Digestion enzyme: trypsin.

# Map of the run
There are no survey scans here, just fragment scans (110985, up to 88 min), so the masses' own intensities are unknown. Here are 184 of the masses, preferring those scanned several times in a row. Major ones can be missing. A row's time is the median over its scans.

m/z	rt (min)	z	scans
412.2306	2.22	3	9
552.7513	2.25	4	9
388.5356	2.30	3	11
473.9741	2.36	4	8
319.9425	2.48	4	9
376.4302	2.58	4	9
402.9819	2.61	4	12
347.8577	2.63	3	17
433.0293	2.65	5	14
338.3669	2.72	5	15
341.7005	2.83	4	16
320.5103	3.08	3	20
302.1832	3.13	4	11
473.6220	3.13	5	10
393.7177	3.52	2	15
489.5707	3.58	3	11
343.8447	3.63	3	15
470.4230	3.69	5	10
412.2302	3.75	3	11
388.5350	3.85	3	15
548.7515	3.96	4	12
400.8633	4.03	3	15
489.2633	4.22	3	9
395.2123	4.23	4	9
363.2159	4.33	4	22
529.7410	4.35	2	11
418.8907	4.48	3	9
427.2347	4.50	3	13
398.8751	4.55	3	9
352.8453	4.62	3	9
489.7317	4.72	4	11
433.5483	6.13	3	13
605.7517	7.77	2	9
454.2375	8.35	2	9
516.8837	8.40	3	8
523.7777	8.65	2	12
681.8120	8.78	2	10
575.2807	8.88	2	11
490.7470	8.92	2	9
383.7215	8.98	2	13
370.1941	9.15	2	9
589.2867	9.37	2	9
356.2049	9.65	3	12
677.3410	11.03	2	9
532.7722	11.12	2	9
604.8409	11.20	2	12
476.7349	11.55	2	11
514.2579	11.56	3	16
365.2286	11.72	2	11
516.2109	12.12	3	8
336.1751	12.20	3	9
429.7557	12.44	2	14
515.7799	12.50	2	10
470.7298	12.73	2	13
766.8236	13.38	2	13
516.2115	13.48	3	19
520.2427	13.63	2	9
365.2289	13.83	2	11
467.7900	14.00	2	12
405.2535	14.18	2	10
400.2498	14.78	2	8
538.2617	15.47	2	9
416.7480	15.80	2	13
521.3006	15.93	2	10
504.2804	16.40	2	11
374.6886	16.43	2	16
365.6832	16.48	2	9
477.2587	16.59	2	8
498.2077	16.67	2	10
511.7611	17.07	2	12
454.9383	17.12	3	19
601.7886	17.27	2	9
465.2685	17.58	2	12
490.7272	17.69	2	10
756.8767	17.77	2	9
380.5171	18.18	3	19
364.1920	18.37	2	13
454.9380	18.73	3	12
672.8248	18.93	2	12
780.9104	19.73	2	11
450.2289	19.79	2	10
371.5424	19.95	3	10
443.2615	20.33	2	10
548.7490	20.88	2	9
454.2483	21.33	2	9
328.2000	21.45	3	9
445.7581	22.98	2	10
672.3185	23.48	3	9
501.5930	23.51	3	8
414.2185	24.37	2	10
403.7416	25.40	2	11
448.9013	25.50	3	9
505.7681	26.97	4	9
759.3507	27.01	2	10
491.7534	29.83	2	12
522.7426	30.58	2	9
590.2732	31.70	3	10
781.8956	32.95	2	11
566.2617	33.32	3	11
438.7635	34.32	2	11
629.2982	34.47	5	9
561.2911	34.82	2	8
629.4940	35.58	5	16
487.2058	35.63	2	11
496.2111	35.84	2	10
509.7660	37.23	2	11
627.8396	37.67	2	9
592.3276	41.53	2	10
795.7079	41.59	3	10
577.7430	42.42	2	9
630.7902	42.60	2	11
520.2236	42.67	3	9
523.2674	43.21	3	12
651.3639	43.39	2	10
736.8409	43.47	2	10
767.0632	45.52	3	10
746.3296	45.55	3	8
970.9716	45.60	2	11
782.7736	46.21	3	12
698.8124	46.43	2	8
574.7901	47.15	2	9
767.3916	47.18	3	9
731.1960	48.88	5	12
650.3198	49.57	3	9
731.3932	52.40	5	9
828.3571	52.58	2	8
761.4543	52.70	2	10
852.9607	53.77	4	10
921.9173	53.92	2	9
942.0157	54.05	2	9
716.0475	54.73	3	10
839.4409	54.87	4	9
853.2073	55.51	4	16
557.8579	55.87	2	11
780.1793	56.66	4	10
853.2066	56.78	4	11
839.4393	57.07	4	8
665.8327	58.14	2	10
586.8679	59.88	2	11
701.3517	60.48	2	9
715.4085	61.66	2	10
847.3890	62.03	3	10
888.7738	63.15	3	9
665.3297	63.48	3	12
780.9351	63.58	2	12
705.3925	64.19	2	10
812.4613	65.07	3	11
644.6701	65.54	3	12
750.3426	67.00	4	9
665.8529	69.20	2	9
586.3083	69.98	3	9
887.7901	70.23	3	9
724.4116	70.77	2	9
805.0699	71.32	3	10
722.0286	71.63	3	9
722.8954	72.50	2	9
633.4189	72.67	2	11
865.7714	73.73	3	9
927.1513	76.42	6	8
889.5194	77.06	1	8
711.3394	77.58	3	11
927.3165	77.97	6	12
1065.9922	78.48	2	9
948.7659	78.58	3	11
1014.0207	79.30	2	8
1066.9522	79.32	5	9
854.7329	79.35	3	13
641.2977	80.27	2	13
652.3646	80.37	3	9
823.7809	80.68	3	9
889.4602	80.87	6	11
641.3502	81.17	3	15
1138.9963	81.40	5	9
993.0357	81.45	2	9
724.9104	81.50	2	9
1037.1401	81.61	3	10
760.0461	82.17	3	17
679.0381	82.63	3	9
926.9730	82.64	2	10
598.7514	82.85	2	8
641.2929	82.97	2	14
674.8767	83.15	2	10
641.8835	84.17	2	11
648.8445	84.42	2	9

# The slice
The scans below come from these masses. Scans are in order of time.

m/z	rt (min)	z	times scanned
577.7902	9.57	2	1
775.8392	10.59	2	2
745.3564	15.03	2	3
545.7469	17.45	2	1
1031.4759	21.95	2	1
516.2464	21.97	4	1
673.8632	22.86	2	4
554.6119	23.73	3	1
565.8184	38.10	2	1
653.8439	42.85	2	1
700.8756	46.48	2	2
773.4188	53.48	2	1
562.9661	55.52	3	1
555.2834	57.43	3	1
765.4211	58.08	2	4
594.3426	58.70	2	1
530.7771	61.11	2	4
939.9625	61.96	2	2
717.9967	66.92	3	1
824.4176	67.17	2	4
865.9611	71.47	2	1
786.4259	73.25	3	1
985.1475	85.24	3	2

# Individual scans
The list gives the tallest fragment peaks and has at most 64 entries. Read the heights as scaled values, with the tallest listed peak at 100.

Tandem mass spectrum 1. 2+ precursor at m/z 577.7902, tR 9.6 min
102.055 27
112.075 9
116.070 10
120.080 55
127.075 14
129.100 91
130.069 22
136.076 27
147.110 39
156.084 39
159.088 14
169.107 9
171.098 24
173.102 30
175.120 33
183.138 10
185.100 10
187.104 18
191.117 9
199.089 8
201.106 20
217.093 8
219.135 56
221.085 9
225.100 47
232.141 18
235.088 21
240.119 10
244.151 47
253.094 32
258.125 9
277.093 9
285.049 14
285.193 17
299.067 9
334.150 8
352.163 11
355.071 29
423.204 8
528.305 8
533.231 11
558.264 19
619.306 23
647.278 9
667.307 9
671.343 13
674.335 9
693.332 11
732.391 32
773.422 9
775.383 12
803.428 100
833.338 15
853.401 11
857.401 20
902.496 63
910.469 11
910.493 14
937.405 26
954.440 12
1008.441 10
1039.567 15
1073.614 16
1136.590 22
Possible peptides:
- DHVALSEVER: confident
Peaks accounted for:
102.055 27 immonium E
112.075 9 ?
116.070 10 ?
120.080 55 ?
127.075 14 ?
129.100 91 ?
130.069 22 ?
136.076 27 ?
147.110 39 ?
156.084 39 ?
159.088 14 ?
169.107 9 ?
171.098 24 ?
173.102 30 ?
175.120 33 y1+
183.138 10 ?
185.100 10 ?
187.104 18 ?
191.117 9 ?
199.089 8 ?
201.106 20 ?
217.093 8 ?
219.135 56 ?
221.085 9 ?
225.100 47 a2+
232.141 18 ?
235.088 21 ?
240.119 10 ?
244.151 47 ?
253.094 32 b2+
258.125 9 ?
277.093 9 ?
285.049 14 ?
285.193 17 ?
299.067 9 ?
334.150 8 b3-H2O+
352.163 11 b3+
355.071 29 ?
423.204 8 b4+
528.305 8 ?
533.231 11 ?
558.264 19 ?
619.306 23 y5+
647.278 9 ?
667.307 9 ?
671.343 13 ?
674.335 9 ?
693.332 11 ?
732.391 32 y6+
773.422 9 ?
775.383 12 ?
803.428 100 y7+
833.338 15 ?
853.401 11 ?
857.401 20 ?
902.496 63 y8+
910.469 11 ?
910.493 14 ?
937.405 26 ?
954.440 12 ?
1008.441 10 ?
1039.567 15 ?
1073.614 16 ?
1136.590 22 ?

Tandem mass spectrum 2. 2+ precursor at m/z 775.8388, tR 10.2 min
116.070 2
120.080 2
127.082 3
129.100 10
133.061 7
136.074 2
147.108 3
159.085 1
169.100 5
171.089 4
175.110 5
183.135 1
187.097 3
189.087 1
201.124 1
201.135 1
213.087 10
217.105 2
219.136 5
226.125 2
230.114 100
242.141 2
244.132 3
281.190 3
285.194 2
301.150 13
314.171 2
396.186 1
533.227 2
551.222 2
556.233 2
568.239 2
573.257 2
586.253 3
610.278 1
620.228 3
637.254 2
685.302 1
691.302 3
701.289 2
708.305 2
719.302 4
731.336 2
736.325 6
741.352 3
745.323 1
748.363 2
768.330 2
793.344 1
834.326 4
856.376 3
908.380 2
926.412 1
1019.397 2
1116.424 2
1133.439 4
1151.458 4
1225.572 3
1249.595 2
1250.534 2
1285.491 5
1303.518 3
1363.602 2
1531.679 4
Possible peptides:
- YGSSAGNVGDEGGVAPN: confident
Peaks accounted for:
116.070 2 ?
120.080 2 ?
127.082 3 ?
129.100 10 ?
133.061 7 y1+
136.074 2 immonium Y
147.108 3 ?
159.085 1 ?
169.100 5 ?
171.089 4 ?
175.110 5 ?
183.135 1 ?
187.097 3 ?
189.087 1 ?
201.124 1 ?
201.135 1 ?
213.087 10 y2-NH3+
217.105 2 ?
219.136 5 ?
226.125 2 ?
230.114 100 y2+
242.141 2 ?
244.132 3 ?
281.190 3 ?
285.194 2 ?
301.150 13 y3+
314.171 2 ?
396.186 1 ?
533.227 2 ?
551.222 2 ?
556.233 2 ?
568.239 2 ?
573.257 2 ?
586.253 3 ?
610.278 1 ?
620.228 3 b7-NH3+
637.254 2 b7+
685.302 1 ?
691.302 3 ?
701.289 2 ?
708.305 2 ?
719.302 4 b8-NH3+
731.336 2 ?
736.325 6 b8+
741.352 3 ?
745.323 1 ?
748.363 2 ?
768.330 2 ?
793.344 1 b9+
834.326 4 ?
856.376 3 ?
908.380 2 b10+
926.412 1 ?
1019.397 2 b11-H2O+
1116.424 2 ?
1133.439 4 b13-H2O+
1151.458 4 b13+
1225.572 3 ?
1249.595 2 ?
1250.534 2 b14+
1285.491 5 ?
1303.518 3 ?
1363.602 2 ?
1531.679 4 ?

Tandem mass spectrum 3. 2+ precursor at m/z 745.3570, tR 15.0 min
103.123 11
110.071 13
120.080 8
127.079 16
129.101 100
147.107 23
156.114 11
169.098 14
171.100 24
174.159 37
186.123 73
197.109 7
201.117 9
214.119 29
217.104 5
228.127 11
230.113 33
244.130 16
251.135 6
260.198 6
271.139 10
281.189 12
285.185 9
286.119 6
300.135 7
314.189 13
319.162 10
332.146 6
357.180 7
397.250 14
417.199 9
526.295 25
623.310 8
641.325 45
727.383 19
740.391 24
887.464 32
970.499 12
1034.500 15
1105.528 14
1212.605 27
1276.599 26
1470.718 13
Possible peptides:
- NVGNAM(ox)FVDEHLK: confident
Peaks accounted for:
103.123 11 ?
110.071 13 immonium H
120.080 8 immonium F
127.079 16 ?
129.101 100 y1-H2O+
147.107 23 ?
156.114 11 ?
169.098 14 ?
171.100 24 ?
174.159 37 ?
186.123 73 a2+
197.109 7 ?
201.117 9 ?
214.119 29 b2+
217.104 5 ?
228.127 11 ?
230.113 33 ?
244.130 16 ?
251.135 6 ?
260.198 6 y2+
271.139 10 b3+
281.189 12 ?
285.185 9 ?
286.119 6 ?
300.135 7 ?
314.189 13 ?
319.162 10 ?
332.146 6 ?
357.180 7 ?
397.250 14 y3+
417.199 9 ?
526.295 25 y4+
623.310 8 y5-H2O+
641.325 45 y5+
727.383 19 ?
740.391 24 y6+
887.464 32 y7+
970.499 12 y8-CH4SO+
1034.500 15 y8+
1105.528 14 y9+
1212.605 27 y11-CH4SO+
1276.599 26 y11+
1470.718 13 ?

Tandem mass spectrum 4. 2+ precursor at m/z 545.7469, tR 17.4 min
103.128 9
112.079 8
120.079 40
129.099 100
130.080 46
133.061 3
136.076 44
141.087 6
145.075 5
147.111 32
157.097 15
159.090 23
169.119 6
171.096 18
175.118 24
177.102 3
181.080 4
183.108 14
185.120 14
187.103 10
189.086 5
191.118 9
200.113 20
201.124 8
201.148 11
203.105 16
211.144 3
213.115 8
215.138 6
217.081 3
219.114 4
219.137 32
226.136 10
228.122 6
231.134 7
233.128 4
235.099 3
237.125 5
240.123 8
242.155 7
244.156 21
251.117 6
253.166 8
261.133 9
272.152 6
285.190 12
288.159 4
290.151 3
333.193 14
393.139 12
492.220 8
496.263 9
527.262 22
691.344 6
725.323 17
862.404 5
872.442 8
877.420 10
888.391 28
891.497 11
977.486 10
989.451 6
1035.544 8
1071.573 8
Possible peptides:
- TTYNDYWK: confident
Peaks accounted for:
103.128 9 ?
112.079 8 ?
120.079 40 ?
129.099 100 ?
130.080 46 ?
133.061 3 ?
136.076 44 immonium Y
141.087 6 ?
145.075 5 ?
147.111 32 y1+
157.097 15 ?
159.090 23 immonium W
169.119 6 ?
171.096 18 ?
175.118 24 ?
177.102 3 ?
181.080 4 ?
183.108 14 ?
185.120 14 ?
187.103 10 ?
189.086 5 ?
191.118 9 ?
200.113 20 ?
201.124 8 ?
201.148 11 ?
203.105 16 b2+
211.144 3 ?
213.115 8 ?
215.138 6 ?
217.081 3 ?
219.114 4 ?
219.137 32 ?
226.136 10 ?
228.122 6 ?
231.134 7 ?
233.128 4 ?
235.099 3 ?
237.125 5 ?
240.123 8 ?
242.155 7 ?
244.156 21 ?
251.117 6 ?
253.166 8 ?
261.133 9 ?
272.152 6 ?
285.190 12 ?
288.159 4 ?
290.151 3 ?
333.193 14 y2+
393.139 12 int. YND
492.220 8 ?
496.263 9 y3+
527.262 22 ?
691.344 6 ?
725.323 17 y5+
862.404 5 ?
872.442 8 ?
877.420 10 ?
888.391 28 y6+
891.497 11 ?
977.486 10 ?
989.451 6 y7+
1035.544 8 ?
1071.573 8 ?

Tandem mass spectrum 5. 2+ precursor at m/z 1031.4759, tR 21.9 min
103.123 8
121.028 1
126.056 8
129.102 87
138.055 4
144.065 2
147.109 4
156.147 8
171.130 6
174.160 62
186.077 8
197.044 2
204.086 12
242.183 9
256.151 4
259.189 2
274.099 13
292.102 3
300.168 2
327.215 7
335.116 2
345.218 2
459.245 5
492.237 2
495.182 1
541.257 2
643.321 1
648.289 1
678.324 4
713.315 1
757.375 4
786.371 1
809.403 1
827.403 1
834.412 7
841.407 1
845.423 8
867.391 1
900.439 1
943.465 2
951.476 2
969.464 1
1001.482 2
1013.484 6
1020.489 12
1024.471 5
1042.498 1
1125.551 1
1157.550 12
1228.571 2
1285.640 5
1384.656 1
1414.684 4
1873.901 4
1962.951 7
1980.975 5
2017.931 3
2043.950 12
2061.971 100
Possible peptides:
- TSGTSDVEKHWGVWTSER: fairly confident
Peaks accounted for:
103.123 8 ?
121.028 1 ?
126.056 8 ?
129.102 87 ?
138.055 4 ?
144.065 2 ?
147.109 4 ?
156.147 8 ?
171.130 6 ?
174.160 62 ?
186.077 8 ?
197.044 2 ?
204.086 12 ?
242.183 9 ?
256.151 4 ?
259.189 2 ?
274.099 13 ?
292.102 3 ?
300.168 2 ?
327.215 7 ?
335.116 2 ?
345.218 2 ?
459.245 5 ?
492.237 2 y4+
495.182 1 ?
541.257 2 ?
643.321 1 y10++
648.289 1 b7+
678.324 4 y5+
713.315 1 ?
757.375 4 y12++
786.371 1 ?
809.403 1 ?
827.403 1 ?
834.412 7 y7+
841.407 1 ?
845.423 8 ?
867.391 1 ?
900.439 1 ?
943.465 2 ?
951.476 2 ?
969.464 1 ?
1001.482 2 ?
1013.484 6 ?
1020.489 12 y8+
1024.471 5 b10-H2O+
1042.498 1 b10+
1125.551 1 ?
1157.550 12 y9+
1228.571 2 b11+
1285.640 5 y10+
1384.656 1 b13+
1414.684 4 y11+
1873.901 4 y16+
1962.951 7 ?
1980.975 5 ?
2017.931 3 ?
2043.950 12 ?
2061.971 100 precursor+

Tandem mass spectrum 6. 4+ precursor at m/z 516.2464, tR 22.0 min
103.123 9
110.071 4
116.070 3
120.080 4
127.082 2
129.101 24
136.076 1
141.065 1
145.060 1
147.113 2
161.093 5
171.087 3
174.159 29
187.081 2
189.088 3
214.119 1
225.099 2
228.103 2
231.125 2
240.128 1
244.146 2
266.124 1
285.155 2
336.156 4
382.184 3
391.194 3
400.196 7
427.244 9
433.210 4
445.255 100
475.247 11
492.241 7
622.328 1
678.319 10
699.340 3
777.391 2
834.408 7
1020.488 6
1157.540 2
The same neutral mass as scan 5, in a different charge state and at about the same time. Recurring here: that scan's y4+, y5+, y7+, y8+ and y9+.
Possible peptides:
- TSGTSDVEKHWGVWTSER: fairly confident
Peaks accounted for:
103.123 9 ?
110.071 4 immonium H
116.070 3 ?
120.080 4 ?
127.082 2 ?
129.101 24 ?
136.076 1 ?
141.065 1 ?
145.060 1 ?
147.113 2 ?
161.093 5 a2+
171.087 3 ?
174.159 29 ?
187.081 2 ?
189.088 3 b2+
214.119 1 ?
225.099 2 ?
228.103 2 ?
231.125 2 ?
240.128 1 ?
244.146 2 ?
266.124 1 ?
285.155 2 ?
336.156 4 ?
382.184 3 ?
391.194 3 y3+
400.196 7 ?
427.244 9 ?
433.210 4 ?
445.255 100 ?
475.247 11 ?
492.241 7 y4+
622.328 1 ?
678.319 10 y5+
699.340 3 ?
777.391 2 y6+
834.408 7 y7+
1020.488 6 y8+
1157.540 2 y9+

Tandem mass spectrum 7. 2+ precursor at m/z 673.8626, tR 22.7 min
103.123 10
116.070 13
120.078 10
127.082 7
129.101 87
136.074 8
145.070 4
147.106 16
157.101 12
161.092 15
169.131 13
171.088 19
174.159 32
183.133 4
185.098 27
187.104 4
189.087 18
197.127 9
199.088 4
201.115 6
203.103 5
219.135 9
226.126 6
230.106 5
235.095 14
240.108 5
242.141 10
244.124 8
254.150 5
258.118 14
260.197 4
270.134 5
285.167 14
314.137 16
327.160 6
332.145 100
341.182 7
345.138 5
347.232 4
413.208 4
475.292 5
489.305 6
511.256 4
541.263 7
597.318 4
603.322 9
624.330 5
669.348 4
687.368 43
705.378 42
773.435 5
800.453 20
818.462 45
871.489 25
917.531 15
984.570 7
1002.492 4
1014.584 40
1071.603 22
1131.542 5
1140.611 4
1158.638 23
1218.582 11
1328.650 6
Possible peptides:
- STSGPVITDAASLK: confident
Peaks accounted for:
103.123 10 ?
116.070 13 ?
120.078 10 ?
127.082 7 ?
129.101 87 y1-H2O+
136.074 8 ?
145.070 4 ?
147.106 16 ?
157.101 12 ?
161.092 15 a2+
169.131 13 ?
171.088 19 ?
174.159 32 ?
183.133 4 ?
185.098 27 ?
187.104 4 ?
189.087 18 b2+
197.127 9 ?
199.088 4 ?
201.115 6 ?
203.103 5 ?
219.135 9 ?
226.126 6 ?
230.106 5 ?
235.095 14 ?
240.108 5 ?
242.141 10 ?
244.124 8 ?
254.150 5 int. GPV
258.118 14 ?
260.197 4 y2+
270.134 5 ?
285.167 14 ?
314.137 16 ?
327.160 6 ?
332.145 100 ?
341.182 7 int. SGPV
345.138 5 int. DAAS
347.232 4 y3+
413.208 4 ?
475.292 5 ?
489.305 6 y5+
511.256 4 b6-H2O+
541.263 7 ?
597.318 4 ?
603.322 9 ?
624.330 5 b7-H2O+
669.348 4 ?
687.368 43 y7-H2O+
705.378 42 y7+
773.435 5 ?
800.453 20 y8-H2O+
818.462 45 y8+
871.489 25 ?
917.531 15 y9+
984.570 7 ?
1002.492 4 ?
1014.584 40 y10+
1071.603 22 y11+
1131.542 5 ?
1140.611 4 ?
1158.638 23 y12+
1218.582 11 ?
1328.650 6 ?

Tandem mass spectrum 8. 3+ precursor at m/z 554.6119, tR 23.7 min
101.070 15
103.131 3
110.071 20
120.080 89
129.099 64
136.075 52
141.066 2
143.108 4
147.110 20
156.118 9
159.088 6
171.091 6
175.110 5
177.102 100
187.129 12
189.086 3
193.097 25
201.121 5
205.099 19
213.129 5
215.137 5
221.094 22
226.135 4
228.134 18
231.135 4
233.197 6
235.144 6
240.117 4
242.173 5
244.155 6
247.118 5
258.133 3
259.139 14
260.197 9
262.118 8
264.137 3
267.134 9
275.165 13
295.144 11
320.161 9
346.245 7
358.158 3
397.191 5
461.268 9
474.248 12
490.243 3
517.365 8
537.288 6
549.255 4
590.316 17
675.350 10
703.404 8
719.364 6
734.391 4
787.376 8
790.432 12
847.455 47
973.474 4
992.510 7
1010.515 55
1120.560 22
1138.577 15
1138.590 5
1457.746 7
Possible peptides:
- GFGYVQYGSIEDAKK: confident
Peaks accounted for:
101.070 15 immonium Q
103.131 3 ?
110.071 20 ?
120.080 89 immonium F
129.099 64 ?
136.075 52 immonium Y
141.066 2 ?
143.108 4 ?
147.110 20 y1+
156.118 9 ?
159.088 6 ?
171.091 6 ?
175.110 5 ?
177.102 100 a2+
187.129 12 ?
189.086 3 ?
193.097 25 int. GY-CO
201.121 5 ?
205.099 19 b2+
213.129 5 ?
215.137 5 ?
221.094 22 int. GY
226.135 4 ?
228.134 18 int. VQ
231.135 4 y4++
233.197 6 ?
235.144 6 ?
240.117 4 ?
242.173 5 ?
244.155 6 ?
247.118 5 ?
258.133 3 ?
259.139 14 ?
260.197 9 ?
262.118 8 b3+
264.137 3 ?
267.134 9 ?
275.165 13 ?
295.144 11 ?
320.161 9 int. GYV
346.245 7 y3+
358.158 3 ?
397.191 5 ?
461.268 9 y4+
474.248 12 ?
490.243 3 ?
517.365 8 ?
537.288 6 ?
549.255 4 ?
590.316 17 y5+
675.350 10 ?
703.404 8 y6+
719.364 6 ?
734.391 4 ?
787.376 8 ?
790.432 12 y7+
847.455 47 y8+
973.474 4 ?
992.510 7 y9-H2O+
1010.515 55 y9+
1120.560 22 y10-H2O+
1138.577 15 y10+
1138.590 5 ?
1457.746 7 y13+

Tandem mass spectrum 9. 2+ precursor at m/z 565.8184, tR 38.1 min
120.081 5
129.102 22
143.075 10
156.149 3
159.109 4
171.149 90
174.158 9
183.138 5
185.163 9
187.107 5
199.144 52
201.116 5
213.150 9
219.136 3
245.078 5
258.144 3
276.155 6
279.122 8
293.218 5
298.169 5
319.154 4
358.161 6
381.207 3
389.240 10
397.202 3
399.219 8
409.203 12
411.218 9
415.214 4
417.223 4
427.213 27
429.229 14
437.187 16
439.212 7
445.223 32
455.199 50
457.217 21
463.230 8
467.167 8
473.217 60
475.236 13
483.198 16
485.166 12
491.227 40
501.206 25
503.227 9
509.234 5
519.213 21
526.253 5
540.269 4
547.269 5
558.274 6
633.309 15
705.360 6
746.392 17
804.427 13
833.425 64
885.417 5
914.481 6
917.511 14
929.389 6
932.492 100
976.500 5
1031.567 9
Possible peptides:
- VVVSLDELEK: confident
Peaks accounted for:
120.081 5 ?
129.102 22 y1-H2O+
143.075 10 ?
156.149 3 ?
159.109 4 ?
171.149 90 a2+
174.158 9 ?
183.138 5 ?
185.163 9 ?
187.107 5 ?
199.144 52 b2+
201.116 5 ?
213.150 9 ?
219.136 3 ?
245.078 5 ?
258.144 3 y2-H2O+
276.155 6 y2+
279.122 8 ?
293.218 5 ?
298.169 5 ?
319.154 4 ?
358.161 6 int. LDE
381.207 3 ?
389.240 10 y3+
397.202 3 ?
399.219 8 ?
409.203 12 ?
411.218 9 ?
415.214 4 ?
417.223 4 ?
427.213 27 ?
429.229 14 ?
437.187 16 ?
439.212 7 ?
445.223 32 ?
455.199 50 ?
457.217 21 ?
463.230 8 ?
467.167 8 ?
473.217 60 ?
475.236 13 ?
483.198 16 ?
485.166 12 ?
491.227 40 ?
501.206 25 ?
503.227 9 ?
509.234 5 ?
519.213 21 ?
526.253 5 ?
540.269 4 ?
547.269 5 ?
558.274 6 ?
633.309 15 y5+
705.360 6 ?
746.392 17 y6+
804.427 13 ?
833.425 64 y7+
885.417 5 ?
914.481 6 y8-H2O+
917.511 14 ?
929.389 6 ?
932.492 100 y8+
976.500 5 ?
1031.567 9 y9+

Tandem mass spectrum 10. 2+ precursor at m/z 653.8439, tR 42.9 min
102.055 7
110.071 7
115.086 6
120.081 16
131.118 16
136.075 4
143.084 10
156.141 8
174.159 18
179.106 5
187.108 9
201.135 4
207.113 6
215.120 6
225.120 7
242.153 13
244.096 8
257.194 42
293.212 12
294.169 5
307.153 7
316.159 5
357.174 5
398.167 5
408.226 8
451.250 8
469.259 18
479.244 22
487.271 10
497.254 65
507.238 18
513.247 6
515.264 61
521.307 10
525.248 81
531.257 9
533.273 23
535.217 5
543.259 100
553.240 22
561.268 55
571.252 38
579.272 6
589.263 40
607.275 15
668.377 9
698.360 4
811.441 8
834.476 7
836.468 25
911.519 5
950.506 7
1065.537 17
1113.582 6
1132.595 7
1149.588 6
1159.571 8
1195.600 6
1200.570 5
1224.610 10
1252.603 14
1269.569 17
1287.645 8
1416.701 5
Possible peptides:
- LQDNPAFLNFK: fairly confident
Peaks accounted for:
102.055 7 ?
110.071 7 ?
115.086 6 ?
120.081 16 immonium F
131.118 16 ?
136.075 4 ?
143.084 10 ?
156.141 8 ?
174.159 18 ?
179.106 5 ?
187.108 9 ?
201.135 4 ?
207.113 6 ?
215.120 6 ?
225.120 7 b2-NH3+
242.153 13 b2+
244.096 8 ?
257.194 42 ?
293.212 12 ?
294.169 5 ?
307.153 7 ?
316.159 5 ?
357.174 5 b3+
398.167 5 ?
408.226 8 y3+
451.250 8 ?
469.259 18 ?
479.244 22 ?
487.271 10 ?
497.254 65 ?
507.238 18 ?
513.247 6 ?
515.264 61 ?
521.307 10 y4+
525.248 81 ?
531.257 9 ?
533.273 23 y9++
535.217 5 ?
543.259 100 ?
553.240 22 ?
561.268 55 ?
571.252 38 ?
579.272 6 ?
589.263 40 ?
607.275 15 ?
668.377 9 y5+
698.360 4 ?
811.441 8 ?
834.476 7 ?
836.468 25 y7+
911.519 5 ?
950.506 7 y8+
1065.537 17 y9+
1113.582 6 ?
1132.595 7 ?
1149.588 6 ?
1159.571 8 ?
1195.600 6 ?
1200.570 5 ?
1224.610 10 ?
1252.603 14 ?
1269.569 17 ?
1287.645 8 ?
1416.701 5 ?

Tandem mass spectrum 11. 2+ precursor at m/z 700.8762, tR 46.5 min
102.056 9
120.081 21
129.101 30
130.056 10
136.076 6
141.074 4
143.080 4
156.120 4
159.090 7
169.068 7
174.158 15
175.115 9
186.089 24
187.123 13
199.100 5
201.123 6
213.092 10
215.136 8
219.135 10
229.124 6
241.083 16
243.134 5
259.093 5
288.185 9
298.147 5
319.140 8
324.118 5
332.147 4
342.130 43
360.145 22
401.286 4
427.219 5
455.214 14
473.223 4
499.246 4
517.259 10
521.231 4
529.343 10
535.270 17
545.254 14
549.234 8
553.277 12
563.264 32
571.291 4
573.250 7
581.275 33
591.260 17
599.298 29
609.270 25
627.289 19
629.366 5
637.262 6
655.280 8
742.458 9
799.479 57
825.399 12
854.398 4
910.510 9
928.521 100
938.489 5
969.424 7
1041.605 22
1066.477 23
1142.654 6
Possible peptides:
- (ac)-SETIEGNVQILR: fairly confident
Peaks accounted for:
102.056 9 a1+
120.081 21 ?
129.101 30 ?
130.056 10 ?
136.076 6 ?
141.074 4 ?
143.080 4 ?
156.120 4 ?
159.090 7 ?
169.068 7 ?
174.158 15 ?
175.115 9 ?
186.089 24 ?
187.123 13 ?
199.100 5 ?
201.123 6 ?
213.092 10 ?
215.136 8 ?
219.135 10 ?
229.124 6 ?
241.083 16 b2-H2O+
243.134 5 ?
259.093 5 b2+
288.185 9 ?
298.147 5 ?
319.140 8 ?
324.118 5 ?
332.147 4 a3+
342.130 43 b3-H2O+
360.145 22 ?
401.286 4 y3+
427.219 5 ?
455.214 14 b4-H2O+
473.223 4 b4+
499.246 4 ?
517.259 10 ?
521.231 4 ?
529.343 10 y4+
535.270 17 ?
545.254 14 ?
549.234 8 ?
553.277 12 ?
563.264 32 ?
571.291 4 ?
573.250 7 ?
581.275 33 ?
591.260 17 ?
599.298 29 ?
609.270 25 ?
627.289 19 ?
629.366 5 ?
637.262 6 ?
655.280 8 ?
742.458 9 y6+
799.479 57 y7+
825.399 12 ?
854.398 4 ?
910.510 9 y8-H2O+
928.521 100 y8+
938.489 5 ?
969.424 7 ?
1041.605 22 y9+
1066.477 23 ?
1142.654 6 y10+

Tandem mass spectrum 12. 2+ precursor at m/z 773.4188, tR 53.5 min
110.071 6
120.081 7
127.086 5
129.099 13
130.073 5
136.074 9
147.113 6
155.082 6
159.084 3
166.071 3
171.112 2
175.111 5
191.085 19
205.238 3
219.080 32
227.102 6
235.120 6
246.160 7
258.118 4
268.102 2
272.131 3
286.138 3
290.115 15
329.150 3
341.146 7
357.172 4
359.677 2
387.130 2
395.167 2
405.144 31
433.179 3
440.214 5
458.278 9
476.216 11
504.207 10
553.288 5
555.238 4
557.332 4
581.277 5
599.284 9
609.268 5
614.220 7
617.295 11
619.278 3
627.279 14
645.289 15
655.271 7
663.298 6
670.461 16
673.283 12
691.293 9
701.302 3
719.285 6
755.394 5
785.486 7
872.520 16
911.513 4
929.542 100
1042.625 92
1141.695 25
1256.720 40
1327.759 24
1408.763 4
Possible peptides:
- M(ox)AADVLGSDLVLVAR: confident
Peaks accounted for:
110.071 6 ?
120.081 7 ?
127.086 5 ?
129.099 13 ?
130.073 5 ?
136.074 9 ?
147.113 6 ?
155.082 6 b2-CH4SO+
159.084 3 ?
166.071 3 ?
171.112 2 int. LG
175.111 5 ?
191.085 19 a2+
205.238 3 ?
219.080 32 b2+
227.102 6 ?
235.120 6 ?
246.160 7 ?
258.118 4 ?
268.102 2 ?
272.131 3 ?
286.138 3 int. ADV
290.115 15 b3+
329.150 3 ?
341.146 7 b4-CH4SO+
357.172 4 ?
359.677 2 ?
387.130 2 b4-H2O+
395.167 2 ?
405.144 31 b4+
433.179 3 ?
440.214 5 b5-CH4SO+
458.278 9 ?
476.216 11 a5+
504.207 10 b5+
553.288 5 ?
555.238 4 ?
557.332 4 ?
581.277 5 ?
599.284 9 b6-H2O+
609.268 5 ?
614.220 7 ?
617.295 11 b6+
619.278 3 ?
627.279 14 ?
645.289 15 ?
655.271 7 ?
663.298 6 ?
670.461 16 y6+
673.283 12 ?
691.293 9 ?
701.302 3 ?
719.285 6 ?
755.394 5 ?
785.486 7 y7+
872.520 16 y8+
911.513 4 ?
929.542 100 y9+
1042.625 92 y10+
1141.695 25 y11+
1256.720 40 y12+
1327.759 24 y13+
1408.763 4 ?

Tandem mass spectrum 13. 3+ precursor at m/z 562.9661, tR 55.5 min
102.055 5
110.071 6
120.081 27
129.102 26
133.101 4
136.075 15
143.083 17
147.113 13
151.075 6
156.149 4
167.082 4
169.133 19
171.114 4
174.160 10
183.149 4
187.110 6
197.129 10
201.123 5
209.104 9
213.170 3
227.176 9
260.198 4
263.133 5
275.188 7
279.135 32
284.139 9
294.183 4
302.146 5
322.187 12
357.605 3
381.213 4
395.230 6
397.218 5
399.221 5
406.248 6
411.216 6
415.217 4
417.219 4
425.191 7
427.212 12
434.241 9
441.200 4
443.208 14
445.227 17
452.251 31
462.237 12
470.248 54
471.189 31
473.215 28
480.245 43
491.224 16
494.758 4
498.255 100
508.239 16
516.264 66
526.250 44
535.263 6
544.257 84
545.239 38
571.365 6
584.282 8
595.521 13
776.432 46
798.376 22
Possible peptides:
- AHLFDVDIPNGITFK: leaning
- AHLFDVDIPNIGTFK: doubtful
Peaks accounted for under the best match:
102.055 5 ?
110.071 6 immonium H
120.081 27 immonium F
129.102 26 y1-H2O+
133.101 4 ?
136.075 15 ?
143.083 17 ?
147.113 13 y1+
151.075 6 ?
156.149 4 ?
167.082 4 ?
169.133 19 ?
171.114 4 ?
174.160 10 ?
183.149 4 ?
187.110 6 ?
197.129 10 ?
201.123 5 ?
209.104 9 b2+
213.170 3 ?
227.176 9 ?
260.198 4 ?
263.133 5 ?
275.188 7 ?
279.135 32 ?
284.139 9 ?
294.183 4 y2+
302.146 5 ?
322.187 12 b3+
357.605 3 ?
381.213 4 ?
395.230 6 y3+
397.218 5 ?
399.221 5 ?
406.248 6 ?
411.216 6 ?
415.217 4 ?
417.219 4 ?
425.191 7 ?
427.212 12 ?
434.241 9 ?
441.200 4 ?
443.208 14 ?
445.227 17 ?
452.251 31 ?
462.237 12 ?
470.248 54 ?
471.189 31 ?
473.215 28 ?
480.245 43 ?
491.224 16 ?
494.758 4 ?
498.255 100 ?
508.239 16 ?
516.264 66 ?
526.250 44 ?
535.263 6 ?
544.257 84 ?
545.239 38 ?
571.365 6 ?
584.282 8 b5+
595.521 13 ?
776.432 46 y7+
798.376 22 b7+

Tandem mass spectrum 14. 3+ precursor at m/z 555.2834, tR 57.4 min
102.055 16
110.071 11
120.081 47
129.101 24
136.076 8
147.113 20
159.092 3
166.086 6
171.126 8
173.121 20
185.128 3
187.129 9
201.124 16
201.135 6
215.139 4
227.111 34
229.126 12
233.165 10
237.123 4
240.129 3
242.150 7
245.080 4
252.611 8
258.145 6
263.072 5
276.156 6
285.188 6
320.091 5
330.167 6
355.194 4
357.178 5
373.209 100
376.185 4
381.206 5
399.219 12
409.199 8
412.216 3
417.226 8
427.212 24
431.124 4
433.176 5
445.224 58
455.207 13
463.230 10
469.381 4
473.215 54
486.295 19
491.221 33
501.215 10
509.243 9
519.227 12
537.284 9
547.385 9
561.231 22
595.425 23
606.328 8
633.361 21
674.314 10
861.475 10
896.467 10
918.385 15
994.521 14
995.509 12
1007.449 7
Possible peptides:
- LQDM(ox)GLEDLFIPEK: fairly confident
Peaks accounted for:
102.055 16 immonium E
110.071 11 ?
120.081 47 immonium F
129.101 24 y1-H2O+
136.076 8 ?
147.113 20 y1+
159.092 3 ?
166.086 6 ?
171.126 8 ?
173.121 20 ?
185.128 3 ?
187.129 9 ?
201.124 16 ?
201.135 6 ?
215.139 4 ?
227.111 34 ?
229.126 12 ?
233.165 10 ?
237.123 4 ?
240.129 3 ?
242.150 7 b2+
245.080 4 ?
252.611 8 ?
258.145 6 y2-H2O+
263.072 5 ?
276.156 6 y2+
285.188 6 ?
320.091 5 int. DM(ox)G
330.167 6 ?
355.194 4 y3-H2O+
357.178 5 b3+
373.209 100 y3+
376.185 4 int. DLF
381.206 5 ?
399.219 12 ?
409.199 8 ?
412.216 3 ?
417.226 8 ?
427.212 24 ?
431.124 4 ?
433.176 5 int. DM(ox)GL
445.224 58 ?
455.207 13 ?
463.230 10 ?
469.381 4 ?
473.215 54 ?
486.295 19 y4+
491.221 33 ?
501.215 10 ?
509.243 9 ?
519.227 12 ?
537.284 9 ?
547.385 9 ?
561.231 22 b5+
595.425 23 ?
606.328 8 ?
633.361 21 y5+
674.314 10 b6+
861.475 10 y7+
896.467 10 ?
918.385 15 b8+
994.521 14 ?
995.509 12 ?
1007.449 7 ?

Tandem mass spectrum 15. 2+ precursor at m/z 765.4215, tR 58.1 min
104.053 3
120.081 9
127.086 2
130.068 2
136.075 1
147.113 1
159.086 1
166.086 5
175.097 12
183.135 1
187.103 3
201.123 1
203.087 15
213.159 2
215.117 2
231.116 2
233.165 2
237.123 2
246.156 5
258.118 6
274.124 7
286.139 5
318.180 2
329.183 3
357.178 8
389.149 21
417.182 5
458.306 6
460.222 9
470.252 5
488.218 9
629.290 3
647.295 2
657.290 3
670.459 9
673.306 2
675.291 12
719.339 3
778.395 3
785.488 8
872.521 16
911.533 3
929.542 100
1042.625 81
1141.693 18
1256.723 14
Compared with scan 12, the neutral mass is about 15.99 Da lighter. The peaks in common include scan 12's y6+, y7+, y8+, y9+, y10+, y11+ and y12+. Moved by the same mass: that scan's b2+ to 203.087, b3+ to 274.124, b4+ to 389.149, b5+ to 488.218.
Possible peptides:
- MAADVLGSDLVLVAR: confident
Peaks accounted for:
104.053 3 immonium M
120.081 9 ?
127.086 2 ?
130.068 2 ?
136.075 1 ?
147.113 1 ?
159.086 1 ?
166.086 5 ?
175.097 12 ?
183.135 1 ?
187.103 3 ?
201.123 1 ?
203.087 15 b2+
213.159 2 int. VL
215.117 2 ?
231.116 2 ?
233.165 2 ?
237.123 2 ?
246.156 5 y2+
258.118 6 ?
274.124 7 b3+
286.139 5 int. ADV
318.180 2 ?
329.183 3 ?
357.178 8 int. AADV
389.149 21 b4+
417.182 5 ?
458.306 6 y4+
460.222 9 a5+
470.252 5 ?
488.218 9 b5+
629.290 3 ?
647.295 2 ?
657.290 3 ?
670.459 9 y6+
673.306 2 ?
675.291 12 ?
719.339 3 ?
778.395 3 ?
785.488 8 y7+
872.521 16 y8+
911.533 3 y9-H2O+
929.542 100 y9+
1042.625 81 y10+
1141.693 18 y11+
1256.723 14 y12+

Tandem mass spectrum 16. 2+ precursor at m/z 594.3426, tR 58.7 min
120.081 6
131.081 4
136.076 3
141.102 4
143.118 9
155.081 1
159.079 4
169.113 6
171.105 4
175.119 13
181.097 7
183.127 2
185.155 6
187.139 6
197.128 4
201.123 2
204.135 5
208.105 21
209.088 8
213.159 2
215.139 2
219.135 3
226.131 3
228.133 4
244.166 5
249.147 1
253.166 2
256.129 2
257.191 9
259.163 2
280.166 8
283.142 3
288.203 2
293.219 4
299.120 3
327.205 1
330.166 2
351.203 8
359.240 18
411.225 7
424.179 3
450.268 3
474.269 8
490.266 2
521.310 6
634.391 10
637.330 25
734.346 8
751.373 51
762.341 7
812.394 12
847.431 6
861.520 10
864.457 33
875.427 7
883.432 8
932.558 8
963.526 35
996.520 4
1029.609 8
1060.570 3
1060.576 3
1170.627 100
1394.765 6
Possible peptides:
- TGPANLLAVFGK: fairly confident
Peaks accounted for:
120.081 6 immonium F
131.081 4 a2+
136.076 3 ?
141.102 4 ?
143.118 9 ?
155.081 1 ?
159.079 4 b2+
169.113 6 ?
171.105 4 ?
175.119 13 ?
181.097 7 ?
183.127 2 ?
185.155 6 ?
187.139 6 ?
197.128 4 ?
201.123 2 ?
204.135 5 y2+
208.105 21 ?
209.088 8 ?
213.159 2 ?
215.139 2 ?
219.135 3 ?
226.131 3 ?
228.133 4 a3+
244.166 5 ?
249.147 1 ?
253.166 2 ?
256.129 2 b3+
257.191 9 ?
259.163 2 ?
280.166 8 ?
283.142 3 ?
288.203 2 ?
293.219 4 ?
299.120 3 ?
327.205 1 ?
330.166 2 ?
351.203 8 y3+
359.240 18 ?
411.225 7 ?
424.179 3 b5-NH3+
450.268 3 y4+
474.269 8 ?
490.266 2 ?
521.310 6 y5+
634.391 10 y6+
637.330 25 ?
734.346 8 ?
751.373 51 ?
762.341 7 ?
812.394 12 ?
847.431 6 ?
861.520 10 y8+
864.457 33 ?
875.427 7 ?
883.432 8 ?
932.558 8 y9+
963.526 35 ?
996.520 4 ?
1029.609 8 y10+
1060.570 3 ?
1060.576 3 ?
1170.627 100 ?
1394.765 6 ?

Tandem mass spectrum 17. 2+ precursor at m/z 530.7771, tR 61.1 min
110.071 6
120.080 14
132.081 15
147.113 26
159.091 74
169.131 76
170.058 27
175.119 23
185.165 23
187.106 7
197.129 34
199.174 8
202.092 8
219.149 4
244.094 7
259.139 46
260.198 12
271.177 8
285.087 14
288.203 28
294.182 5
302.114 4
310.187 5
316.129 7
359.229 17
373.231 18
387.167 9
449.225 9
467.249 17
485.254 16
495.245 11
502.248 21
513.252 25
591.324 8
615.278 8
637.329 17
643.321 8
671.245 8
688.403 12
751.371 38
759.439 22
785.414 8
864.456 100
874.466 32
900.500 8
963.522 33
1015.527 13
Possible peptides:
- WDAWELLK: fairly confident
Peaks accounted for:
110.071 6 ?
120.080 14 ?
132.081 15 ?
147.113 26 y1+
159.091 74 immonium W
169.131 76 ?
170.058 27 ?
175.119 23 ?
185.165 23 ?
187.106 7 ?
197.129 34 ?
199.174 8 ?
202.092 8 ?
219.149 4 ?
244.094 7 ?
259.139 46 ?
260.198 12 y2+
271.177 8 ?
285.087 14 ?
288.203 28 ?
294.182 5 ?
302.114 4 b2+
310.187 5 ?
316.129 7 ?
359.229 17 ?
373.231 18 ?
387.167 9 ?
449.225 9 ?
467.249 17 ?
485.254 16 ?
495.245 11 ?
502.248 21 ?
513.252 25 ?
591.324 8 ?
615.278 8 ?
637.329 17 ?
643.321 8 ?
671.245 8 ?
688.403 12 y5+
751.371 38 ?
759.439 22 y6+
785.414 8 ?
864.456 100 ?
874.466 32 y7+
900.500 8 ?
963.522 33 ?
1015.527 13 ?

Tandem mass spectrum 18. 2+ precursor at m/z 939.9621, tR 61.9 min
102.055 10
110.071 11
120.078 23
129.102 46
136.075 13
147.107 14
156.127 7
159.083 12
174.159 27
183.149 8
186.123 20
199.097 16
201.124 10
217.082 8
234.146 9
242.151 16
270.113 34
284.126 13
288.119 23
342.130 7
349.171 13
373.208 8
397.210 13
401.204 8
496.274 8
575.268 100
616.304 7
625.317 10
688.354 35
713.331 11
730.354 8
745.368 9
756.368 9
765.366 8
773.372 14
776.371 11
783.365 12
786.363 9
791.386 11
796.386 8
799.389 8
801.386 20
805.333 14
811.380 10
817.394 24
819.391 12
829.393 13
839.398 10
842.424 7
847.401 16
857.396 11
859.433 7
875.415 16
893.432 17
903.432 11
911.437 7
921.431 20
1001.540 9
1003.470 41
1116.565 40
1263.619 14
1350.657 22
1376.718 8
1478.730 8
Possible peptides:
- ASEIQSFIWELPEDSK: confident
Peaks accounted for:
102.055 10 immonium E
110.071 11 ?
120.078 23 ?
129.102 46 y1-H2O+
136.075 13 ?
147.107 14 ?
156.127 7 ?
159.083 12 ?
174.159 27 ?
183.149 8 ?
186.123 20 ?
199.097 16 ?
201.124 10 ?
217.082 8 ?
234.146 9 y2+
242.151 16 ?
270.113 34 b3-H2O+
284.126 13 ?
288.119 23 b3+
342.130 7 int. PED
349.171 13 y3+
373.208 8 a4+
397.210 13 ?
401.204 8 b4+
496.274 8 ?
575.268 100 y5+
616.304 7 b6+
625.317 10 ?
688.354 35 y6+
713.331 11 ?
730.354 8 ?
745.368 9 ?
756.368 9 ?
765.366 8 ?
773.372 14 ?
776.371 11 ?
783.365 12 ?
786.363 9 ?
791.386 11 ?
796.386 8 ?
799.389 8 y7-H2O+
801.386 20 ?
805.333 14 ?
811.380 10 ?
817.394 24 y7+
819.391 12 ?
829.393 13 ?
839.398 10 ?
842.424 7 ?
847.401 16 ?
857.396 11 ?
859.433 7 b8-NH3+
875.415 16 ?
893.432 17 ?
903.432 11 ?
911.437 7 ?
921.431 20 ?
1001.540 9 ?
1003.470 41 y8+
1116.565 40 y9+
1263.619 14 y10+
1350.657 22 y11+
1376.718 8 ?
1478.730 8 y12+

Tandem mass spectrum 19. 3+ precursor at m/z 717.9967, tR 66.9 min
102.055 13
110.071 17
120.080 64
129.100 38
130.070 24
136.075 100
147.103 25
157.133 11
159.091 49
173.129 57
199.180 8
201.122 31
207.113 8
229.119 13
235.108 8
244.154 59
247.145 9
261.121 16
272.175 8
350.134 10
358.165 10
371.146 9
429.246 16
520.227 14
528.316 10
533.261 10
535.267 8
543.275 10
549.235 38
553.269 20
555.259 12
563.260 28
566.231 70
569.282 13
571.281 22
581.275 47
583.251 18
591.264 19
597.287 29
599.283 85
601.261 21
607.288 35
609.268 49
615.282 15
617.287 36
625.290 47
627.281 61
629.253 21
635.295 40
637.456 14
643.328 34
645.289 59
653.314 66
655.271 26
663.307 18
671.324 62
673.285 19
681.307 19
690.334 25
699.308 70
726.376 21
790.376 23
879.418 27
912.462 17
Possible peptides:
- SLYSFDLEGYWM(ox)DVGQPK selected as M+1: leaning
Peaks accounted for:
102.055 13 immonium E
110.071 17 ?
120.080 64 immonium F
129.100 38 ?
130.070 24 ?
136.075 100 immonium Y
147.103 25 ?
157.133 11 ?
159.091 49 immonium W
173.129 57 a2+
199.180 8 ?
201.122 31 b2+
207.113 8 ?
229.119 13 ?
235.108 8 ?
244.154 59 ?
247.145 9 ?
261.121 16 ?
272.175 8 ?
350.134 10 int. SFD
358.165 10 ?
371.146 9 ?
429.246 16 y4+
520.227 14 ?
528.316 10 y5+
533.261 10 ?
535.267 8 ?
543.275 10 ?
549.235 38 ?
553.269 20 ?
555.259 12 ?
563.260 28 ?
566.231 70 ?
569.282 13 ?
571.281 22 ?
581.275 47 ?
583.251 18 ?
591.264 19 ?
597.287 29 ?
599.283 85 ?
601.261 21 ?
607.288 35 ?
609.268 49 ?
615.282 15 ?
617.287 36 ?
625.290 47 ?
627.281 61 ?
629.253 21 ?
635.295 40 ?
637.456 14 ?
643.328 34 y6+
645.289 59 ?
653.314 66 ?
655.271 26 ?
663.307 18 y11++
671.324 62 ?
673.285 19 ?
681.307 19 ?
690.334 25 ?
699.308 70 ?
726.376 21 y7-CH4SO+
790.376 23 y7+
879.418 27 ?
912.462 17 y8-CH4SO+

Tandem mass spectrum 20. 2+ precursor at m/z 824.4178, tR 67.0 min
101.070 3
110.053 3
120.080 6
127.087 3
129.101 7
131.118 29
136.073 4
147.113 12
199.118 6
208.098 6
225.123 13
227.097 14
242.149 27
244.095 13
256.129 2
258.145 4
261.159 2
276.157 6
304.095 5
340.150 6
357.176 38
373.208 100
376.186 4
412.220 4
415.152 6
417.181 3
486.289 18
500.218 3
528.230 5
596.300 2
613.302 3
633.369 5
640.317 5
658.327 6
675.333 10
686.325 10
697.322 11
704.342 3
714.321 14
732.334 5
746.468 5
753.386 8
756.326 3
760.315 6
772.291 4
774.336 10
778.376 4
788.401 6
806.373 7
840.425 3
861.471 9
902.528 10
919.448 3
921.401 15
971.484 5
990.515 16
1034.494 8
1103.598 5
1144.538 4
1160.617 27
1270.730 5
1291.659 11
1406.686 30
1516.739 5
Compared with scan 14, this peptide measures about 16.01 Da lighter. The peaks in common include scan 14's b2+, b3+, y1+, y2+, y3+, y4+ and y7+.
Possible peptides:
- LQDMGLEDLFIPEK: confident
Peaks accounted for:
101.070 3 immonium Q
110.053 3 ?
120.080 6 immonium F
127.087 3 ?
129.101 7 y1-H2O+
131.118 29 ?
136.073 4 ?
147.113 12 y1+
199.118 6 ?
208.098 6 ?
225.123 13 b2-NH3+
227.097 14 ?
242.149 27 b2+
244.095 13 int. QD
256.129 2 ?
258.145 4 y2-H2O+
261.159 2 int. LF
276.157 6 y2+
304.095 5 int. DMG
340.150 6 b3-NH3+
357.176 38 b3+
373.208 100 y3+
376.186 4 int. DLF
412.220 4 ?
415.152 6 ?
417.181 3 int. DMGL
486.289 18 y4+
500.218 3 ?
528.230 5 ?
596.300 2 ?
613.302 3 ?
633.369 5 ?
640.317 5 b6-H2O+
658.327 6 b6+
675.333 10 ?
686.325 10 ?
697.322 11 ?
704.342 3 ?
714.321 14 ?
732.334 5 ?
746.468 5 ?
753.386 8 ?
756.326 3 ?
760.315 6 ?
772.291 4 ?
774.336 10 ?
778.376 4 ?
788.401 6 ?
806.373 7 ?
840.425 3 ?
861.471 9 y7+
902.528 10 ?
919.448 3 ?
921.401 15 ?
971.484 5 ?
990.515 16 y8+
1034.494 8 ?
1103.598 5 y9+
1144.538 4 b10-H2O+
1160.617 27 y10+
1270.730 5 ?
1291.659 11 y11+
1406.686 30 y12+
1516.739 5 y13-H2O+

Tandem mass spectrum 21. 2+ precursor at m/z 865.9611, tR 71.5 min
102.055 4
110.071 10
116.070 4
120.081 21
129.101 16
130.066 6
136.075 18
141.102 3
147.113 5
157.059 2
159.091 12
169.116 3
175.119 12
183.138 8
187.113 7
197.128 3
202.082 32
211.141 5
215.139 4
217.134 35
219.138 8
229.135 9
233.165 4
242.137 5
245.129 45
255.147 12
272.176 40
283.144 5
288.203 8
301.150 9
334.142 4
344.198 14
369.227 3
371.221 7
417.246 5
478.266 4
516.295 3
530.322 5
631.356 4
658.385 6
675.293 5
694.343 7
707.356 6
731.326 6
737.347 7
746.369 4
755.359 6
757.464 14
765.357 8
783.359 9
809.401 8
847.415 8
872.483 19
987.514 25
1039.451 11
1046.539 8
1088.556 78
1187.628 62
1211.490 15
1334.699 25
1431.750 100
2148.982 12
Possible peptides:
- WIPFVTDDVQLELR: confident
Peaks accounted for:
102.055 4 immonium E
110.071 10 ?
116.070 4 ?
120.081 21 immonium F
129.101 16 ?
130.066 6 ?
136.075 18 ?
141.102 3 ?
147.113 5 ?
157.059 2 ?
159.091 12 immonium W
169.116 3 ?
175.119 12 y1+
183.138 8 ?
187.113 7 ?
197.128 3 ?
202.082 32 ?
211.141 5 ?
215.139 4 ?
217.134 35 int. PF-CO
219.138 8 ?
229.135 9 ?
233.165 4 ?
242.137 5 ?
245.129 45 int. PF
255.147 12 ?
272.176 40 a2+
283.144 5 ?
288.203 8 y2+
301.150 9 ?
334.142 4 ?
344.198 14 int. PFV
369.227 3 a3+
371.221 7 ?
417.246 5 y3+
478.266 4 ?
516.295 3 ?
530.322 5 y4+
631.356 4 ?
658.385 6 y5+
675.293 5 ?
694.343 7 ?
707.356 6 ?
731.326 6 ?
737.347 7 ?
746.369 4 ?
755.359 6 ?
757.464 14 y6+
765.357 8 ?
783.359 9 ?
809.401 8 ?
847.415 8 ?
872.483 19 y7+
987.514 25 y8+
1039.451 11 ?
1046.539 8 ?
1088.556 78 y9+
1187.628 62 y10+
1211.490 15 ?
1334.699 25 y11+
1431.750 100 y12+
2148.982 12 ?

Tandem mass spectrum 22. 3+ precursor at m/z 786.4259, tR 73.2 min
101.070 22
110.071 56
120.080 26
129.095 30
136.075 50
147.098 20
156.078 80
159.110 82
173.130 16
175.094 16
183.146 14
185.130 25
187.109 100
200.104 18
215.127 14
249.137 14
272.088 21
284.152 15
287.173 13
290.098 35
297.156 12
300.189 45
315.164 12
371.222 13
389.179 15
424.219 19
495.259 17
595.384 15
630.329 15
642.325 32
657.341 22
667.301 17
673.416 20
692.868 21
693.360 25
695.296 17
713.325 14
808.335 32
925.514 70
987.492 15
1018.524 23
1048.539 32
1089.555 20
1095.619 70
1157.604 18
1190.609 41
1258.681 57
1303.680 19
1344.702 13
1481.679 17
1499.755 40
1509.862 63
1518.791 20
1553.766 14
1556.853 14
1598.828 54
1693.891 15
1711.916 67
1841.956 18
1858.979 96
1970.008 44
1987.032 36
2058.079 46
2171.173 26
Possible peptides:
- SVLAQFLVDAGIRPVSIASYNH: confident
Peaks accounted for:
101.070 22 immonium Q
110.071 56 immonium H
120.080 26 immonium F
129.095 30 ?
136.075 50 immonium Y
147.098 20 ?
156.078 80 y1+
159.110 82 ?
173.130 16 ?
175.094 16 ?
183.146 14 ?
185.130 25 int. LA
187.109 100 b2+
200.104 18 int. AQ
215.127 14 ?
249.137 14 ?
272.088 21 ?
284.152 15 ?
287.173 13 ?
290.098 35 ?
297.156 12 ?
300.189 45 b3+
315.164 12 ?
371.222 13 b4+
389.179 15 ?
424.219 19 ?
495.259 17 ?
595.384 15 ?
630.329 15 ?
642.325 32 ?
657.341 22 y12++
667.301 17 ?
673.416 20 ?
692.868 21 y13++
693.360 25 ?
695.296 17 ?
713.325 14 ?
808.335 32 ?
925.514 70 ?
987.492 15 y9+
1018.524 23 ?
1048.539 32 ?
1089.555 20 ?
1095.619 70 ?
1157.604 18 ?
1190.609 41 ?
1258.681 57 ?
1303.680 19 ?
1344.702 13 ?
1481.679 17 ?
1499.755 40 y14+
1509.862 63 ?
1518.791 20 ?
1553.766 14 ?
1556.853 14 ?
1598.828 54 y15+
1693.891 15 y16-H2O+
1711.916 67 y16+
1841.956 18 y17-NH3+
1858.979 96 y17+
1970.008 44 y18-NH3+
1987.032 36 y18+
2058.079 46 y19+
2171.173 26 y20+

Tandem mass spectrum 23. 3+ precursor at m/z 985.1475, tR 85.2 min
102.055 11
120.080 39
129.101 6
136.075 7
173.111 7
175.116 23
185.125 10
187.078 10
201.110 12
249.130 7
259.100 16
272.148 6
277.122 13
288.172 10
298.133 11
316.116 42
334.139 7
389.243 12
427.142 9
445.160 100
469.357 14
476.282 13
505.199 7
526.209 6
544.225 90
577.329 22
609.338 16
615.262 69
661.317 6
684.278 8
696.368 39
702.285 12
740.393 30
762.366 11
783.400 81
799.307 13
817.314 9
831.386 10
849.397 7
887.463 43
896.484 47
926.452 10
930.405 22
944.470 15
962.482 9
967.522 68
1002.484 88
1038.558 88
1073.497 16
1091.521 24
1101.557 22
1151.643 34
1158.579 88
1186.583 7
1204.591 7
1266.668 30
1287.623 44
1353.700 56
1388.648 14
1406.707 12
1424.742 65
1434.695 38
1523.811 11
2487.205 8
Possible peptides:
- ALSSSSQTSIEIDSLFEGVDFYTSITR: confident
Peaks accounted for:
102.055 11 immonium E
120.080 39 immonium F
129.101 6 ?
136.075 7 immonium Y
173.111 7 ?
175.116 23 y1+
185.125 10 ?
187.078 10 ?
201.110 12 ?
249.130 7 ?
259.100 16 ?
272.148 6 ?
277.122 13 ?
288.172 10 ?
298.133 11 ?
316.116 42 ?
334.139 7 int. FEG
389.243 12 y3+
427.142 9 ?
445.160 100 ?
469.357 14 ?
476.282 13 y4+
505.199 7 ?
526.209 6 ?
544.225 90 ?
577.329 22 y5+
609.338 16 ?
615.262 69 ?
661.317 6 b7+
684.278 8 ?
696.368 39 ?
702.285 12 ?
740.393 30 y6+
762.366 11 b8+
783.400 81 ?
799.307 13 ?
817.314 9 ?
831.386 10 b9-H2O+
849.397 7 b9+
887.463 43 y7+
896.484 47 ?
926.452 10 ?
930.405 22 ?
944.470 15 b10-H2O+
962.482 9 b10+
967.522 68 ?
1002.484 88 y8+
1038.558 88 ?
1073.497 16 b11-H2O+
1091.521 24 b11+
1101.557 22 y9+
1151.643 34 ?
1158.579 88 y10+
1186.583 7 b12-H2O+
1204.591 7 b12+
1266.668 30 ?
1287.623 44 y11+
1353.700 56 ?
1388.648 14 b14-H2O+
1406.707 12 ?
1424.742 65 ?
1434.695 38 y12+
1523.811 11 ?
2487.205 8 ?

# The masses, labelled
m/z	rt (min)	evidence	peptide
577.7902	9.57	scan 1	DHVALSEVER
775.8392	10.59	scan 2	YGSSAGNVGDEGGVAPN
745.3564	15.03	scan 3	NVGNAM(ox)FVDEHLK
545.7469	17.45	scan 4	TTYNDYWK
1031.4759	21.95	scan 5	TSGTSDVEKHWGVWTSER
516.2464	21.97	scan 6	TSGTSDVEKHWGVWTSER
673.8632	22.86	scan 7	STSGPVITDAASLK
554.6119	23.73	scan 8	GFGYVQYGSIEDAKK
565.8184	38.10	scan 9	VVVSLDELEK
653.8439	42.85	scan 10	LQDNPAFLNFK
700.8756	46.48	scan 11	(ac)-SETIEGNVQILR
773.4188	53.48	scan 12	M(ox)AADVLGSDLVLVAR
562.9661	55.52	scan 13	AHLFDVDIPNGITFK (uncertain)
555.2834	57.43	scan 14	LQDM(ox)GLEDLFIPEK
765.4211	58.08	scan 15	MAADVLGSDLVLVAR
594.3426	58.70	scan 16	TGPANLLAVFGK
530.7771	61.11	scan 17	WDAWELLK
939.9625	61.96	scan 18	ASEIQSFIWELPEDSK
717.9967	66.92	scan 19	SLYSFDLEGYWM(ox)DVGQPK selected as M+1 (uncertain)
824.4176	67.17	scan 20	LQDMGLEDLFIPEK
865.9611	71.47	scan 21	WIPFVTDDVQLELR
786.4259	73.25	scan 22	SVLAQFLVDAGIRPVSIASYNH
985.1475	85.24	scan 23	ALSSSSQTSIEIDSLFEGVDFYTSITR